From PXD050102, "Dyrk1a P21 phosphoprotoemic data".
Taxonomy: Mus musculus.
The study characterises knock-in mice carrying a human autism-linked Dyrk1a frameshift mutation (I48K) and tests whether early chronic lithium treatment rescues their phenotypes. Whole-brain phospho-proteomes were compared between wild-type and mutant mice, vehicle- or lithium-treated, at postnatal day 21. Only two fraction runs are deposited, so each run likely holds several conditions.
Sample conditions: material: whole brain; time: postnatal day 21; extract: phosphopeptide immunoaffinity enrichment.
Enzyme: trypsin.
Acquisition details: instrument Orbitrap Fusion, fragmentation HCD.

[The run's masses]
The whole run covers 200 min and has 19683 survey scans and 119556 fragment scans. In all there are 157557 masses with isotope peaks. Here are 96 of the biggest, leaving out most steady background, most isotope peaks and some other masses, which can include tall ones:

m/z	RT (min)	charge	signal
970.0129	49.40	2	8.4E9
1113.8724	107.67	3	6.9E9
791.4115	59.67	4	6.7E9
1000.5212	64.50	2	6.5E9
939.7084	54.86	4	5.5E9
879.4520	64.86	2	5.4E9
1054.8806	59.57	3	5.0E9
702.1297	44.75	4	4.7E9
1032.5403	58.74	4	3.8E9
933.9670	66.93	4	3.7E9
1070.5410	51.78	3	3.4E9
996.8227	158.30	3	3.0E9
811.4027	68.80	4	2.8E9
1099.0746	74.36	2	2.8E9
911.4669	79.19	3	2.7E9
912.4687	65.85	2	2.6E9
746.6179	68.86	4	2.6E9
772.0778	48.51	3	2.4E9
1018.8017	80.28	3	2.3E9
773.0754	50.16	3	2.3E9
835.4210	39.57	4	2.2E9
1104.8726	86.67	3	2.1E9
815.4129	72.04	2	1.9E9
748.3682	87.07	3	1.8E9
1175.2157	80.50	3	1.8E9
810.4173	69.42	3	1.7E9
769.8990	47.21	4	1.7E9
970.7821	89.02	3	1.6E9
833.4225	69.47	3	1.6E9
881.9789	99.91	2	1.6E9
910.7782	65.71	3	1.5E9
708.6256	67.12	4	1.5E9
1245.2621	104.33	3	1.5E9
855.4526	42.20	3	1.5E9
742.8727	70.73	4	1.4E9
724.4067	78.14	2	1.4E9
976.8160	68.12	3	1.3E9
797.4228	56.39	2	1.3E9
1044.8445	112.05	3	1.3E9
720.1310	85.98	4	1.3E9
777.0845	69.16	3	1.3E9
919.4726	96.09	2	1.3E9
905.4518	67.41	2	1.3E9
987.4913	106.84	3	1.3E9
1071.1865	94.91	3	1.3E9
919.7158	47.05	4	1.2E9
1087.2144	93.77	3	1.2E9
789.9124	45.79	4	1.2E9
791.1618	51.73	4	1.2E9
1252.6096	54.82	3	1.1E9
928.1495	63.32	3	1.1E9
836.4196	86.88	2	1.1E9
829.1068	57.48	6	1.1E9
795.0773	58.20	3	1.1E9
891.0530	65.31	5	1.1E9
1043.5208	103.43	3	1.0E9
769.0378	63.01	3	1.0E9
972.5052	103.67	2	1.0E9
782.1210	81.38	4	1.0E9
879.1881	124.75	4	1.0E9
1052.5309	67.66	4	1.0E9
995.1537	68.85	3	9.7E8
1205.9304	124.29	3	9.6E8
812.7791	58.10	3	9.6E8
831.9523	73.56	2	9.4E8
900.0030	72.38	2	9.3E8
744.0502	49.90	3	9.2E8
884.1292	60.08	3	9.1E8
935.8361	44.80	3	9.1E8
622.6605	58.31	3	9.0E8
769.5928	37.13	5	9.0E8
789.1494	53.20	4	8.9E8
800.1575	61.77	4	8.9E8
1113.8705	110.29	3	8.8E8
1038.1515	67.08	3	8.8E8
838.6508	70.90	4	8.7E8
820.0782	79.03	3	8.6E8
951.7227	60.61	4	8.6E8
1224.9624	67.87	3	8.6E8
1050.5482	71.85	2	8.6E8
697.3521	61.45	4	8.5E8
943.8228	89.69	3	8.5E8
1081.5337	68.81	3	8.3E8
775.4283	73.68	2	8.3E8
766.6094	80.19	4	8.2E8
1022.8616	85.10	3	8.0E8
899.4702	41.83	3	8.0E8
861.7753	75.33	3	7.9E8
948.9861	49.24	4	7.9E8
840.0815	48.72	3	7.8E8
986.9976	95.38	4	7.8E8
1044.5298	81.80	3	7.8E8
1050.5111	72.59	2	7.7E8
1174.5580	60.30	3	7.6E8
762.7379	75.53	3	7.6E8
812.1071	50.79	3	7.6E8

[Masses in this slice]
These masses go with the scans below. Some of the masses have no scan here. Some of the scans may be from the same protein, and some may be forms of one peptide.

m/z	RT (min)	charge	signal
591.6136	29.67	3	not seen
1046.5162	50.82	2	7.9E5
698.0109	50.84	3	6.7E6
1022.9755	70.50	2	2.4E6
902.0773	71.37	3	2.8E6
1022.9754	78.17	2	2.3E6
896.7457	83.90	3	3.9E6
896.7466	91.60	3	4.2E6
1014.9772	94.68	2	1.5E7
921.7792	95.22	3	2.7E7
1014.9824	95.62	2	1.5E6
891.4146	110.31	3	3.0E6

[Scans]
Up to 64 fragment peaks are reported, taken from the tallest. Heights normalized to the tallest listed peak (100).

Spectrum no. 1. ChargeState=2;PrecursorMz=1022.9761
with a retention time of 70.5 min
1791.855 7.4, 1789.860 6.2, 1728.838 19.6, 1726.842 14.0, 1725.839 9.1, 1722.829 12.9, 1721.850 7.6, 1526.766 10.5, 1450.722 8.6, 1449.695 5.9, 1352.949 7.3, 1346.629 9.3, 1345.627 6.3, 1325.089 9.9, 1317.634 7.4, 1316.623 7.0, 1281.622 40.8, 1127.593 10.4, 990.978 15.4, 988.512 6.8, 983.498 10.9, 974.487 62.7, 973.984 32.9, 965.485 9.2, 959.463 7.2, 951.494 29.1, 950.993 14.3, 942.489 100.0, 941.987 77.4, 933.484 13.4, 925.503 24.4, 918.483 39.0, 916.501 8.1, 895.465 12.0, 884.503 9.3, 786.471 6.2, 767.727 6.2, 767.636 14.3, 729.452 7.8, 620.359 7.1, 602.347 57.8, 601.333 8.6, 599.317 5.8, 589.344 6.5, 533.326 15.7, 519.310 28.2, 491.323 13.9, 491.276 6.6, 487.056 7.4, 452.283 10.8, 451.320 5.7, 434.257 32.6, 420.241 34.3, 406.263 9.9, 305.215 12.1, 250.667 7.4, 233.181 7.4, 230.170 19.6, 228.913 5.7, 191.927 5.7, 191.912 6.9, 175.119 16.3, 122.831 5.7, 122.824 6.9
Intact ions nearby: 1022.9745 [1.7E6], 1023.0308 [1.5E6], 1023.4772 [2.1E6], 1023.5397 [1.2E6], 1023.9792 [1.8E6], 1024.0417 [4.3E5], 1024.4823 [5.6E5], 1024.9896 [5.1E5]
Ions assigned: 175.119 y1; 305.215 whole tag; 406.263 a1; 434.257 b1; 533.326 b2; 601.333 y5; 602.347 b3-98; 895.465 y8-64; 959.463 y8; 973.984 parent-98^2+; 974.487 parent-98^2+ isotope; 988.512 b7-98; 990.978 parent-64^2+; 1281.622 y12-64; 1345.627 y12; 1346.629 y12 isotope
Best match: (+304.21)-EVS(+79.97)PMSAPNM(+15.99)PSIER 80%; else (+304.21)-EVSPMS(+79.97)APNM(+15.99)PSIER 5%
The peaks do not settle the modification site.

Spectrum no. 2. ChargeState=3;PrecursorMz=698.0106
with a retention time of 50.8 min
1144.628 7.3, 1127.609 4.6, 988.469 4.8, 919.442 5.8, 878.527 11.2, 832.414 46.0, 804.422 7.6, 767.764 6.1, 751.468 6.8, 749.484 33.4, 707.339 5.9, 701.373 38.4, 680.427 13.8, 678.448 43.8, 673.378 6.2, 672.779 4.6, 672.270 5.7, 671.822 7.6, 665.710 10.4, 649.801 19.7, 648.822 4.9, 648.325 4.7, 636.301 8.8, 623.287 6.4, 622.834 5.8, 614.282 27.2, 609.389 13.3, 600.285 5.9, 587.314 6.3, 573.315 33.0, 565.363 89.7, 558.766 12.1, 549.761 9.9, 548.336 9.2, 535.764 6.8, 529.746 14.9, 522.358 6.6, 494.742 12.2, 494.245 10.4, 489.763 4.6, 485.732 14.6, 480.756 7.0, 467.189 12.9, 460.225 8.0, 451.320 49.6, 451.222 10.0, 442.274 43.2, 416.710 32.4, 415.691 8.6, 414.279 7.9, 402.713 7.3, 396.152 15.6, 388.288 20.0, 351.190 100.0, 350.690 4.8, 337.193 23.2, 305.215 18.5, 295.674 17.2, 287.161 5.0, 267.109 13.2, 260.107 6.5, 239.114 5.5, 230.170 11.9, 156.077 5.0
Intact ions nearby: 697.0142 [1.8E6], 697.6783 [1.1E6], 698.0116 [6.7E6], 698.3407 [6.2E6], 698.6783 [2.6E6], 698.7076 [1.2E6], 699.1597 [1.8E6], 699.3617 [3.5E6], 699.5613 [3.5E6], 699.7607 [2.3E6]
Ions assigned: 260.107 int. MQ; 287.161 b2^2+; 305.215 whole tag; 351.190 b3^2+; 414.279 a1; 416.710 b4^2+; 442.274 b1; 451.222 b5-18^2+; 451.320 y1; 460.225 b5^2+; 494.742 b6-98^2+; 548.336 y2-17; 558.766 b7-98^2+; 565.363 y2; 573.315 b2; 623.287 b8-98^2+; 672.270 b8^2+; 673.378 a3; 678.448 y3; 701.373 b3; 749.484 y4; 804.422 a4; 832.414 b4; 878.527 y5; 919.442 b5; 988.469 b6-98
Best match: (+304.21)-HMQMSS(+79.97)QEALNK(+304.21) 95%

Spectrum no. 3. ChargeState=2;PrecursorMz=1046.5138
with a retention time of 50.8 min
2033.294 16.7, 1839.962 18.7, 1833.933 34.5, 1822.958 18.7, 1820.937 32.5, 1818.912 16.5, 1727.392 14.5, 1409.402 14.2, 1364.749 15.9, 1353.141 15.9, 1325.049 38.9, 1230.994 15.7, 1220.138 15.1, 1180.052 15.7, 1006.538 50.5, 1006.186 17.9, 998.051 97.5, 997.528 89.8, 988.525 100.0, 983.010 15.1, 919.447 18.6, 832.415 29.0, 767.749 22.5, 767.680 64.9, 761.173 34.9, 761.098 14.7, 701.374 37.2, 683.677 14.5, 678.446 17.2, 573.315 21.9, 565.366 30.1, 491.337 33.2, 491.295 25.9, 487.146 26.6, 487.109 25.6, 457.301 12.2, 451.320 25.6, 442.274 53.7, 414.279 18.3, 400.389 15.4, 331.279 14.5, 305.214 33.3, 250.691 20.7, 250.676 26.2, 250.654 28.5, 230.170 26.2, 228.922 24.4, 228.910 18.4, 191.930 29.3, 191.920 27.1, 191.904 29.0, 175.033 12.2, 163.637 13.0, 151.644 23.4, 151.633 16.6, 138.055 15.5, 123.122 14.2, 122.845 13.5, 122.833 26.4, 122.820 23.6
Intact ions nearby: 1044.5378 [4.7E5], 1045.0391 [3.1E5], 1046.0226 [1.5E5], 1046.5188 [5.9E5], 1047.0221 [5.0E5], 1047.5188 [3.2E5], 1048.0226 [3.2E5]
The same neutral mass as scan 2, in a different charge state and at about the same time. Shared peaks include that scan's b1, b2, b3, b4, b5, y1, y2 and y3.
Ions assigned: 305.214 whole tag; 414.279 a1; 442.274 b1; 451.320 y1; 565.366 y2; 573.315 b2; 678.446 y3; 701.374 b3; 832.415 b4; 919.447 b5; 997.528 parent-98^2+
Best match: (+304.21)-HMQMSS(+79.97)QEALNK(+304.21) 90%; else (+304.21)-HMQMS(+79.97)SQEALNK(+304.21) 10%
The peaks do not settle the modification site.

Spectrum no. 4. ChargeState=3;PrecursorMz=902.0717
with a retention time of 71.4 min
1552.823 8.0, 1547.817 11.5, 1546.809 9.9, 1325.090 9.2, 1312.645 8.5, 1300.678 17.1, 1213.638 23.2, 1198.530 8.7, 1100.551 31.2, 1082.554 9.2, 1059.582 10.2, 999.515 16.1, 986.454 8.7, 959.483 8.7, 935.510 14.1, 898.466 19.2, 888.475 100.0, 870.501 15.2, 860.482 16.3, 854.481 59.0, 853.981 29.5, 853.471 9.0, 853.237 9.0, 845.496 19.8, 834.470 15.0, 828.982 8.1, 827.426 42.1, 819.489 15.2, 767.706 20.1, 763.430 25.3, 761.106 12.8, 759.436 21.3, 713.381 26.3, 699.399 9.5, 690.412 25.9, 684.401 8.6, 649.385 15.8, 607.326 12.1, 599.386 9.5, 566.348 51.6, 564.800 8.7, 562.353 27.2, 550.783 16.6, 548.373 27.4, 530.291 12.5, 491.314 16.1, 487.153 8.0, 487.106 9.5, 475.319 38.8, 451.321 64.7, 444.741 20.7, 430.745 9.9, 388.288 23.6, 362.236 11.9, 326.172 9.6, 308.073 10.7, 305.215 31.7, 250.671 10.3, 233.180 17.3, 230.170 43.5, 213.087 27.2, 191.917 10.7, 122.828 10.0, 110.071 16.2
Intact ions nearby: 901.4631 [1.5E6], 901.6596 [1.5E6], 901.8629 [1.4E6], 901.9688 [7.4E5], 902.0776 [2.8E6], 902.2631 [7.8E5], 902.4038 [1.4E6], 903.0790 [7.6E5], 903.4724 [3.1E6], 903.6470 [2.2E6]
Ions assigned: 213.087 int. PD; 305.215 whole tag; 308.073 int. C(+57.02)M(+15.99); 326.172 int. PDL; 362.236 b1; 451.321 y1; 475.319 b2; 562.353 b3; 566.348 y2; 649.385 y3-64; 690.412 b4; 713.381 y3; 759.436 b5-98; 763.430 y4-64; 827.426 y4; 834.470 y5-64; 888.475 b6-98; 898.466 y5; 935.510 y6-64; 986.454 b6; 999.515 y6; 1082.554 y7-64; 1100.551 b8-98; 1198.530 b8; 1213.638 b9-98; 1300.678 b10-98
Best match: (+304.21)-GISQS(+79.97)EPDLSC(+57.02)M(+15.99)TANM(+15.99)DK(+304.21) 99%

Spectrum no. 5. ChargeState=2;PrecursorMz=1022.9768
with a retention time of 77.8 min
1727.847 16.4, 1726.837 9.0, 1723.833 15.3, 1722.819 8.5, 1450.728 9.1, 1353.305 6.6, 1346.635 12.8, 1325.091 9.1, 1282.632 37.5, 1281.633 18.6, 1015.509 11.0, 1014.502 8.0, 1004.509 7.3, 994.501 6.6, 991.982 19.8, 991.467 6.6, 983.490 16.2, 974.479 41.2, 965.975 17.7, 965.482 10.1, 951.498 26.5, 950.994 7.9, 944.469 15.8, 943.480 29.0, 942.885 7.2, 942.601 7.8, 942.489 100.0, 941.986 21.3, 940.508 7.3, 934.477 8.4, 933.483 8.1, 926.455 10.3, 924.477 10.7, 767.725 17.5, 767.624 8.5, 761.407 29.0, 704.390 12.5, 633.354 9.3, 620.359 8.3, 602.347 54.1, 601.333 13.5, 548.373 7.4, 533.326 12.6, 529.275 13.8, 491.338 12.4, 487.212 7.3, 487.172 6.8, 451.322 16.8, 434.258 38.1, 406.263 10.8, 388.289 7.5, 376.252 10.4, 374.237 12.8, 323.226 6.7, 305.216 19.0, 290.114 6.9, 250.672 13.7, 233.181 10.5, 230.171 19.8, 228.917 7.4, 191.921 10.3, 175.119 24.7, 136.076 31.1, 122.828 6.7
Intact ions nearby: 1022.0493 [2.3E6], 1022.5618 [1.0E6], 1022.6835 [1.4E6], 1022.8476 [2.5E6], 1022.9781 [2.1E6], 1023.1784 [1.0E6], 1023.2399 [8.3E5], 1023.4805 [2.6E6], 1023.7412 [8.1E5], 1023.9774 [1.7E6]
Ions assigned: 175.119 y1; 305.216 whole tag; 406.263 a1; 434.258 b1; 533.326 b2; 601.333 y5; 602.347 b3-18; 620.359 b3; 1004.509 b7-98; 1014.502 y9; 1346.635 b10-98
Best match: (+304.21)-EVSPM(+15.99)S(+79.97)APNMPSIER 70%; else (+304.21)-EVS(+79.97)PM(+15.99)SAPNMPSIER 25%
The peaks do not settle the modification site.

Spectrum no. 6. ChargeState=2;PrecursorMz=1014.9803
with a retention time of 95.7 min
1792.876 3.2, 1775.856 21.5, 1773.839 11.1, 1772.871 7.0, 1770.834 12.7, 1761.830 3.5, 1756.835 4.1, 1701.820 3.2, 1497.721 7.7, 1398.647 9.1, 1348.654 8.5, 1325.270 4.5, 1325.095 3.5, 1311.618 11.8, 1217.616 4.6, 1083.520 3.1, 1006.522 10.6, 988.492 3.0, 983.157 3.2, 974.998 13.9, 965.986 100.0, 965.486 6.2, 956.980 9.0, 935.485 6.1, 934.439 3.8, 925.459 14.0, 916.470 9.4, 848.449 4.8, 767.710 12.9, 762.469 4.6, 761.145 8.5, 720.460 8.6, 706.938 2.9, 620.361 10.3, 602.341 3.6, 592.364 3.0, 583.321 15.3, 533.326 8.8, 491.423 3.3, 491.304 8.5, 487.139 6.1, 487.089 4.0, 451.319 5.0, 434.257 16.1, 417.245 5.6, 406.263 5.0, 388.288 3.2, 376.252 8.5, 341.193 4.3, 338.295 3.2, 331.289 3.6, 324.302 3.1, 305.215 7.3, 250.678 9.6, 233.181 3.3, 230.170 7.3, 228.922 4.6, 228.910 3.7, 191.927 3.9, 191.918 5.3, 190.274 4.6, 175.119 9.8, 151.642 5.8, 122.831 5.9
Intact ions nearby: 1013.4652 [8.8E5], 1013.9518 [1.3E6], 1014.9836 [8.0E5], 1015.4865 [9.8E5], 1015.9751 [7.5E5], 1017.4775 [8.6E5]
Ions assigned: 175.119 y1; 305.215 whole tag; 406.263 a1; 417.245 y3; 434.257 b1; 533.326 b2; 583.321 y5-98; 592.364 a3; 602.341 b3-18; 620.361 b3; 848.449 b5; 925.459 y8-98; 935.485 b6; 965.986 parent-98^2+; 1006.522 b7; 1083.520 y10-98; 1217.616 b9; 1311.618 y12-98; 1348.654 b10; 1398.647 y13-98; 1497.721 y14-98
Best match: (+304.21)-EVSPMSAPNMPS(+79.97)IER 99%

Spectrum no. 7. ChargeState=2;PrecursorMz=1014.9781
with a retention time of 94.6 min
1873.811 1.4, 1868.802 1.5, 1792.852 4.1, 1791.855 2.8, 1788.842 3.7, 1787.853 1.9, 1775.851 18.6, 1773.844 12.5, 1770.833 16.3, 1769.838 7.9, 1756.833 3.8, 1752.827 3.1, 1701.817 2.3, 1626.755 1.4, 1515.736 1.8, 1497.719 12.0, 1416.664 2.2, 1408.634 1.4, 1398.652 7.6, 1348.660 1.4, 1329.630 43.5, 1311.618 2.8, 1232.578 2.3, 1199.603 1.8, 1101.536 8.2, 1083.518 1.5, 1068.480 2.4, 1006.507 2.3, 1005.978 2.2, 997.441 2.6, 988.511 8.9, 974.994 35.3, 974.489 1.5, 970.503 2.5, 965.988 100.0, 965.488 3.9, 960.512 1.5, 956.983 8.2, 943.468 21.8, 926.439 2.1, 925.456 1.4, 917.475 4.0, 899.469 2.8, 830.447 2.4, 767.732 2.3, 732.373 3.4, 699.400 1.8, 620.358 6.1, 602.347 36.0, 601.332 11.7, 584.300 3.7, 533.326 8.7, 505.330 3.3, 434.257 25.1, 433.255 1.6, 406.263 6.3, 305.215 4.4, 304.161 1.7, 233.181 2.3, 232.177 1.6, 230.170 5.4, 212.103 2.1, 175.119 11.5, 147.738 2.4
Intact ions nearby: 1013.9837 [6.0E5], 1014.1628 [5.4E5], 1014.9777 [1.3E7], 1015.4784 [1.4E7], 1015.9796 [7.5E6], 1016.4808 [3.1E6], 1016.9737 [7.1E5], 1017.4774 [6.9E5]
Same precursor as scan 6. A modification may sit on another residue here, which would move the fragments between the two sites. Shared peaks include scan 6's b1, b2 and y1.
Ions assigned: 175.119 y1; 212.103 int. PN; 304.161 y2; 305.215 whole tag; 406.263 a1; 434.257 b1; 505.330 a2; 533.326 b2; 584.300 y5-17; 601.332 y5; 602.347 b3-98; 699.400 b4-98; 732.373 y6; 830.447 b5-98; 917.475 b6-98; 925.456 y8-18; 926.439 y8-17; 943.468 y8; 965.988 parent-98^2+; 988.511 b7-98; 997.441 b6-18; 1005.978 parent-18^2+; 1068.480 b7-18; 1083.518 y10-18; 1101.536 y10; 1199.603 b9-98; 1232.578 y11; 1311.618 y12-18; 1329.630 y12; 1398.652 y13-98; 1497.719 y14-98
Best match: (+304.21)-EVS(+79.97)PMSAPNMPSIER 99%

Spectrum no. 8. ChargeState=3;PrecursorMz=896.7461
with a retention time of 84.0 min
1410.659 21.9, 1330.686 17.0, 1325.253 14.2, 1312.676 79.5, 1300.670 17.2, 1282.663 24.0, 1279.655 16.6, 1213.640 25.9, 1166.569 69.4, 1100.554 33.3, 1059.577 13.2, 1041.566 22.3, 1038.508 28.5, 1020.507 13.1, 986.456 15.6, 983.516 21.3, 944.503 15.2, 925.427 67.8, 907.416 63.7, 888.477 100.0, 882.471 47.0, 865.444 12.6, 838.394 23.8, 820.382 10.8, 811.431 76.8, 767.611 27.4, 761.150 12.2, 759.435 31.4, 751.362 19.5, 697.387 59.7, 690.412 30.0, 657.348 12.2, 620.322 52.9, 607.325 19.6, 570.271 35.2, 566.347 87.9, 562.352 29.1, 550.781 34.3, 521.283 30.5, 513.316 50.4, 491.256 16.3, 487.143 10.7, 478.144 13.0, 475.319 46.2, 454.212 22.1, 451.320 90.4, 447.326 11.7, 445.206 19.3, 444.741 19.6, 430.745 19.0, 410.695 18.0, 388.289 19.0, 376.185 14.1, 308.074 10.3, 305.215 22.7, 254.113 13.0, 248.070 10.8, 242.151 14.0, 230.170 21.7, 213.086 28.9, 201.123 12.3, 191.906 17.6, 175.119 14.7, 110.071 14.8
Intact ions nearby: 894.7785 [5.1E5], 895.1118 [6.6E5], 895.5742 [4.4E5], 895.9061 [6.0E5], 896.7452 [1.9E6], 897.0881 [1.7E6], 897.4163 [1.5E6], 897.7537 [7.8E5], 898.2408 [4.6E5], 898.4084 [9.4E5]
Compared with scan 4, this peptide measures about 15.98 Da lighter. Recurring here: that scan's b2, b3, b4, b6, y1 and y2. Shifted by that mass: scan 4's y3 to 697.387, y4 to 811.431, y5 to 882.471, y6 to 983.516.
Ions assigned: 201.123 int. IS; 213.086 int. PD; 248.070 int. SC(+57.02); 305.215 whole tag; 308.074 int. C(+57.02)M(+15.99); 447.326 a2; 451.320 y1; 475.319 b2; 562.352 b3; 566.347 y2; 690.412 b4; 697.387 y3; 759.435 b5-98; 811.431 y4; 865.444 y5-17; 882.471 y5; 888.477 b6-98; 907.416 y13-18^2+; 983.516 y6; 986.456 b6; 1100.554 b8-98; 1213.640 b9-98; 1300.670 b10-98
Best match: (+304.21)-GISQS(+79.97)EPDLSC(+57.02)M(+15.99)TANMDK(+304.21) 99%

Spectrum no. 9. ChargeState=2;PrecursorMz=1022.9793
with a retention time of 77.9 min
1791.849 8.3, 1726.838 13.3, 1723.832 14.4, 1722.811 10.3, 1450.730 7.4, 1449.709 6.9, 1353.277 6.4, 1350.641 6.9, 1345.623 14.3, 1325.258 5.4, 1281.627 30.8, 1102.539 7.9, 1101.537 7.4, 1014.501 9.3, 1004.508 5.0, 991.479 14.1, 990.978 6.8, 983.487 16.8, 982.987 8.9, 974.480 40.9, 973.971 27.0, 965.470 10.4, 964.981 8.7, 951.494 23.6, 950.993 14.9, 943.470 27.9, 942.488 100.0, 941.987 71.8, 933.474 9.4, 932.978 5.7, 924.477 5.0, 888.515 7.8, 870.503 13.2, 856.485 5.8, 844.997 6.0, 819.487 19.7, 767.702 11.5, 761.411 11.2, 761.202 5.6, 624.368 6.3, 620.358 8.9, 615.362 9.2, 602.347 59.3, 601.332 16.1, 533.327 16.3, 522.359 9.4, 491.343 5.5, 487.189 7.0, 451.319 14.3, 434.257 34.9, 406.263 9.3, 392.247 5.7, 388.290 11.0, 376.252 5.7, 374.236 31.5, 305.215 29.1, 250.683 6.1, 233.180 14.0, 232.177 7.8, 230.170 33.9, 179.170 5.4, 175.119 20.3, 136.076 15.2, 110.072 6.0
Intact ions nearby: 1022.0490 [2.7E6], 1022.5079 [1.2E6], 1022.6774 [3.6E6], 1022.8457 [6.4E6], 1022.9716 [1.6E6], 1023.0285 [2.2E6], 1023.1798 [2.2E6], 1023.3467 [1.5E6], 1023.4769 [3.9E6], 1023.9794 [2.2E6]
Against scan 6, the neutral mass is about 16.00 Da heavier. Recurring here: scan 6's b1, b2 and y1.
Ions assigned: 175.119 y1; 305.215 whole tag; 406.263 a1; 434.257 b1; 533.327 b2; 601.332 y5; 602.347 b3-98; 933.474 b6-98; 943.470 y8; 990.978 parent-64^2+; 991.479 parent-64^2+ isotope; 1004.508 b7-98; 1014.501 y9; 1101.537 y10; 1102.539 y10 isotope; 1281.627 y12-64; 1345.623 y12
Best match: (+304.21)-EVS(+79.97)PM(+15.99)SAPNMPSIER 98%

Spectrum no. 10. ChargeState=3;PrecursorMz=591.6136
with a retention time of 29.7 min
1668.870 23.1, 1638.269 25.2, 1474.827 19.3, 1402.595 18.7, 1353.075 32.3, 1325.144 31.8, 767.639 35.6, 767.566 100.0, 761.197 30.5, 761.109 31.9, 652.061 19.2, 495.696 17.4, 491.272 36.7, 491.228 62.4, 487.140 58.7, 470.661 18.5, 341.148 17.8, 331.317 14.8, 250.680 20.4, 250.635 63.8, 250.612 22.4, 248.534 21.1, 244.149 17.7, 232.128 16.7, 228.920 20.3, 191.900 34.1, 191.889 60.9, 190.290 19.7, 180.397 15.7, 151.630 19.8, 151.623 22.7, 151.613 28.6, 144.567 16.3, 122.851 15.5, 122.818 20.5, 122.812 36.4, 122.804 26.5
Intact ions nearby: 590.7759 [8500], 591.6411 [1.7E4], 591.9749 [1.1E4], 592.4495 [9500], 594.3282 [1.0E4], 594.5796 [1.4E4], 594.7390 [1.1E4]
Ions assigned: no ion series assigned
Best match: unidentified

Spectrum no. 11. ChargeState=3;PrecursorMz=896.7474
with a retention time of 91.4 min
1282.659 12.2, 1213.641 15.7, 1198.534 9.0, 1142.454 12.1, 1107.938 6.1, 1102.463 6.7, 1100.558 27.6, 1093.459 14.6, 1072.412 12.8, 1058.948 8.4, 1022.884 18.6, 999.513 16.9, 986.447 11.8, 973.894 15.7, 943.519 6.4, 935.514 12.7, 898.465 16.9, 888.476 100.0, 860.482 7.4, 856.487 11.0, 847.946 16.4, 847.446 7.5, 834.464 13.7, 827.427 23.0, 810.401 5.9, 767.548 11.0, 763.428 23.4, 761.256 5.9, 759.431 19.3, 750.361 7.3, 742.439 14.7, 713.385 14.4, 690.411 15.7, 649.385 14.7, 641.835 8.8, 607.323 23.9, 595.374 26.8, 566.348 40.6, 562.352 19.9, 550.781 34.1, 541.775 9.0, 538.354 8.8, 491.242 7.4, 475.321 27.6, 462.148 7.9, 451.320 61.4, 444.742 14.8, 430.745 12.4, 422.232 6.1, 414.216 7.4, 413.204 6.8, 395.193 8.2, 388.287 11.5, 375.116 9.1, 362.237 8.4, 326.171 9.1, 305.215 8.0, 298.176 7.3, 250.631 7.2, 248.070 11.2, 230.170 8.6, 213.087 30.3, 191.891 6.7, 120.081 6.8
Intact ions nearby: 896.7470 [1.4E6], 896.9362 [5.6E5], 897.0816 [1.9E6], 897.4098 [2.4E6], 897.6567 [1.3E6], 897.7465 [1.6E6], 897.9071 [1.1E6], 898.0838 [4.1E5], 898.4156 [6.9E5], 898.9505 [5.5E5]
Same precursor as scan 8, but 7 min later. A modification may sit on another residue here, which would move the fragments between the two sites. The peaks in common include that scan's b2, b3, b4, b6, y1 and y2.
Ions assigned: 213.087 int. PD; 248.070 int. SC(+57.02); 305.215 whole tag; 326.171 int. PDL; 362.237 b1; 413.204 int. PDLS; 414.216 y4^2+; 451.320 y1; 475.321 b2; 562.352 b3; 566.348 y2; 649.385 y3-64; 690.411 b4; 713.385 y3; 759.431 b5-98; 763.428 y4-64; 810.401 y4-17; 827.427 y4; 834.464 y5-64; 888.476 b6-98; 898.465 y5; 935.514 y6-64; 986.447 b6; 999.513 y6; 1100.558 b8-98; 1198.534 b8; 1213.641 b9-98
Best match: (+304.21)-GISQS(+79.97)EPDLSC(+57.02)MTANM(+15.99)DK(+304.21) 99%

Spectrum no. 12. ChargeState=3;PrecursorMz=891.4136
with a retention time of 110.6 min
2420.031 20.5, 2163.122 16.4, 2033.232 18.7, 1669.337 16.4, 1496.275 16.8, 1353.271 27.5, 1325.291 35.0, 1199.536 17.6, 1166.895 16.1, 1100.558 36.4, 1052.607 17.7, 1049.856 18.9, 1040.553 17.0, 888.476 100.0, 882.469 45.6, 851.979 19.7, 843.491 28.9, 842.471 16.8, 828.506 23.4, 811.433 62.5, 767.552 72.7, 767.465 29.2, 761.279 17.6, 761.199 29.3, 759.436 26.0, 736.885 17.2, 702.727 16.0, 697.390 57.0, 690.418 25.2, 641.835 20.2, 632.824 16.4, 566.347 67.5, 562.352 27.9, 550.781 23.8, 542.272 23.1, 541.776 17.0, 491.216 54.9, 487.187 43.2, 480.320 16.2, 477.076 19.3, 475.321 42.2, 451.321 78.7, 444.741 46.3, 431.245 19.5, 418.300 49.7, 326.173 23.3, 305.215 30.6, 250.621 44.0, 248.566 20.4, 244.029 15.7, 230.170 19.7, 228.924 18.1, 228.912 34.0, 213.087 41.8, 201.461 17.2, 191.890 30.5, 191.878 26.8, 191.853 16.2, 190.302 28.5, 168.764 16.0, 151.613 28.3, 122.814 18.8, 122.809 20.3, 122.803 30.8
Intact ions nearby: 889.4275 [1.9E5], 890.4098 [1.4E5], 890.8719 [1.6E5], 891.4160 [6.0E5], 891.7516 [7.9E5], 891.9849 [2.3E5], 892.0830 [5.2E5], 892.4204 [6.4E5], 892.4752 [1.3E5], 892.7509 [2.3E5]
Relative to scan 8, the neutral mass is about 16.00 Da lighter. The peaks in common include scan 8's b2, b3, b4, y1, y2, y3, y4 and y5.
Ions assigned: 305.215 whole tag; 326.173 int. PDL; 451.321 y1; 475.321 b2; 562.352 b3; 566.347 y2; 690.418 b4; 697.390 y3; 759.436 b5-98; 811.433 y4; 882.469 y5; 888.476 b6-98; 1100.558 b8-98
Best match: (+304.21)-GISQS(+79.97)EPDLSC(+57.02)MTANMDK(+304.21) 98%

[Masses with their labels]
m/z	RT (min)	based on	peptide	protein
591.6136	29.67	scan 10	unlabelled	-
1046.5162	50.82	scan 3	(+304.21)-HMQMSS(+79.97)QEALNK(+304.21) (site uncertain)	Cacna1e
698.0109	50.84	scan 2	(+304.21)-HMQMSS(+79.97)QEALNK(+304.21)	Cacna1e
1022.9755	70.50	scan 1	(+304.21)-EVS(+79.97)PMSAPNM(+15.99)PSIER (site uncertain)	Cacna1e
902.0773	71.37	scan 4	(+304.21)-GISQS(+79.97)EPDLSC(+57.02)M(+15.99)TANM(+15.99)DK(+304.21)	Cacna1e
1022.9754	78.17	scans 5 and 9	(+304.21)-EVS(+79.97)PM(+15.99)SAPNMPSIER	Cacna1e
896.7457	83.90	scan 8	(+304.21)-GISQS(+79.97)EPDLSC(+57.02)M(+15.99)TANMDK(+304.21)	Cacna1e
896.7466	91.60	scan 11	(+304.21)-GISQS(+79.97)EPDLSC(+57.02)MTANM(+15.99)DK(+304.21)	Cacna1e
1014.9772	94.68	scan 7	(+304.21)-EVS(+79.97)PMSAPNMPSIER	Cacna1e
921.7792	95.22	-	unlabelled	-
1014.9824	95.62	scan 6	(+304.21)-EVSPMSAPNMPS(+79.97)IER	Cacna1e
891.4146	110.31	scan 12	(+304.21)-GISQS(+79.97)EPDLSC(+57.02)MTANMDK(+304.21)	Cacna1e

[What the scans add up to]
- Scans 1, 2, 3, 4, 5, 6, 7, 8, 9, 11 and 12: 3 peptides of Voltage-dependent R-type calcium channel subunit alpha-1E (Cacna1e, Q61290). These scans cover residues 735-749, 789-800 and 1047-1064 of its 2272 residues.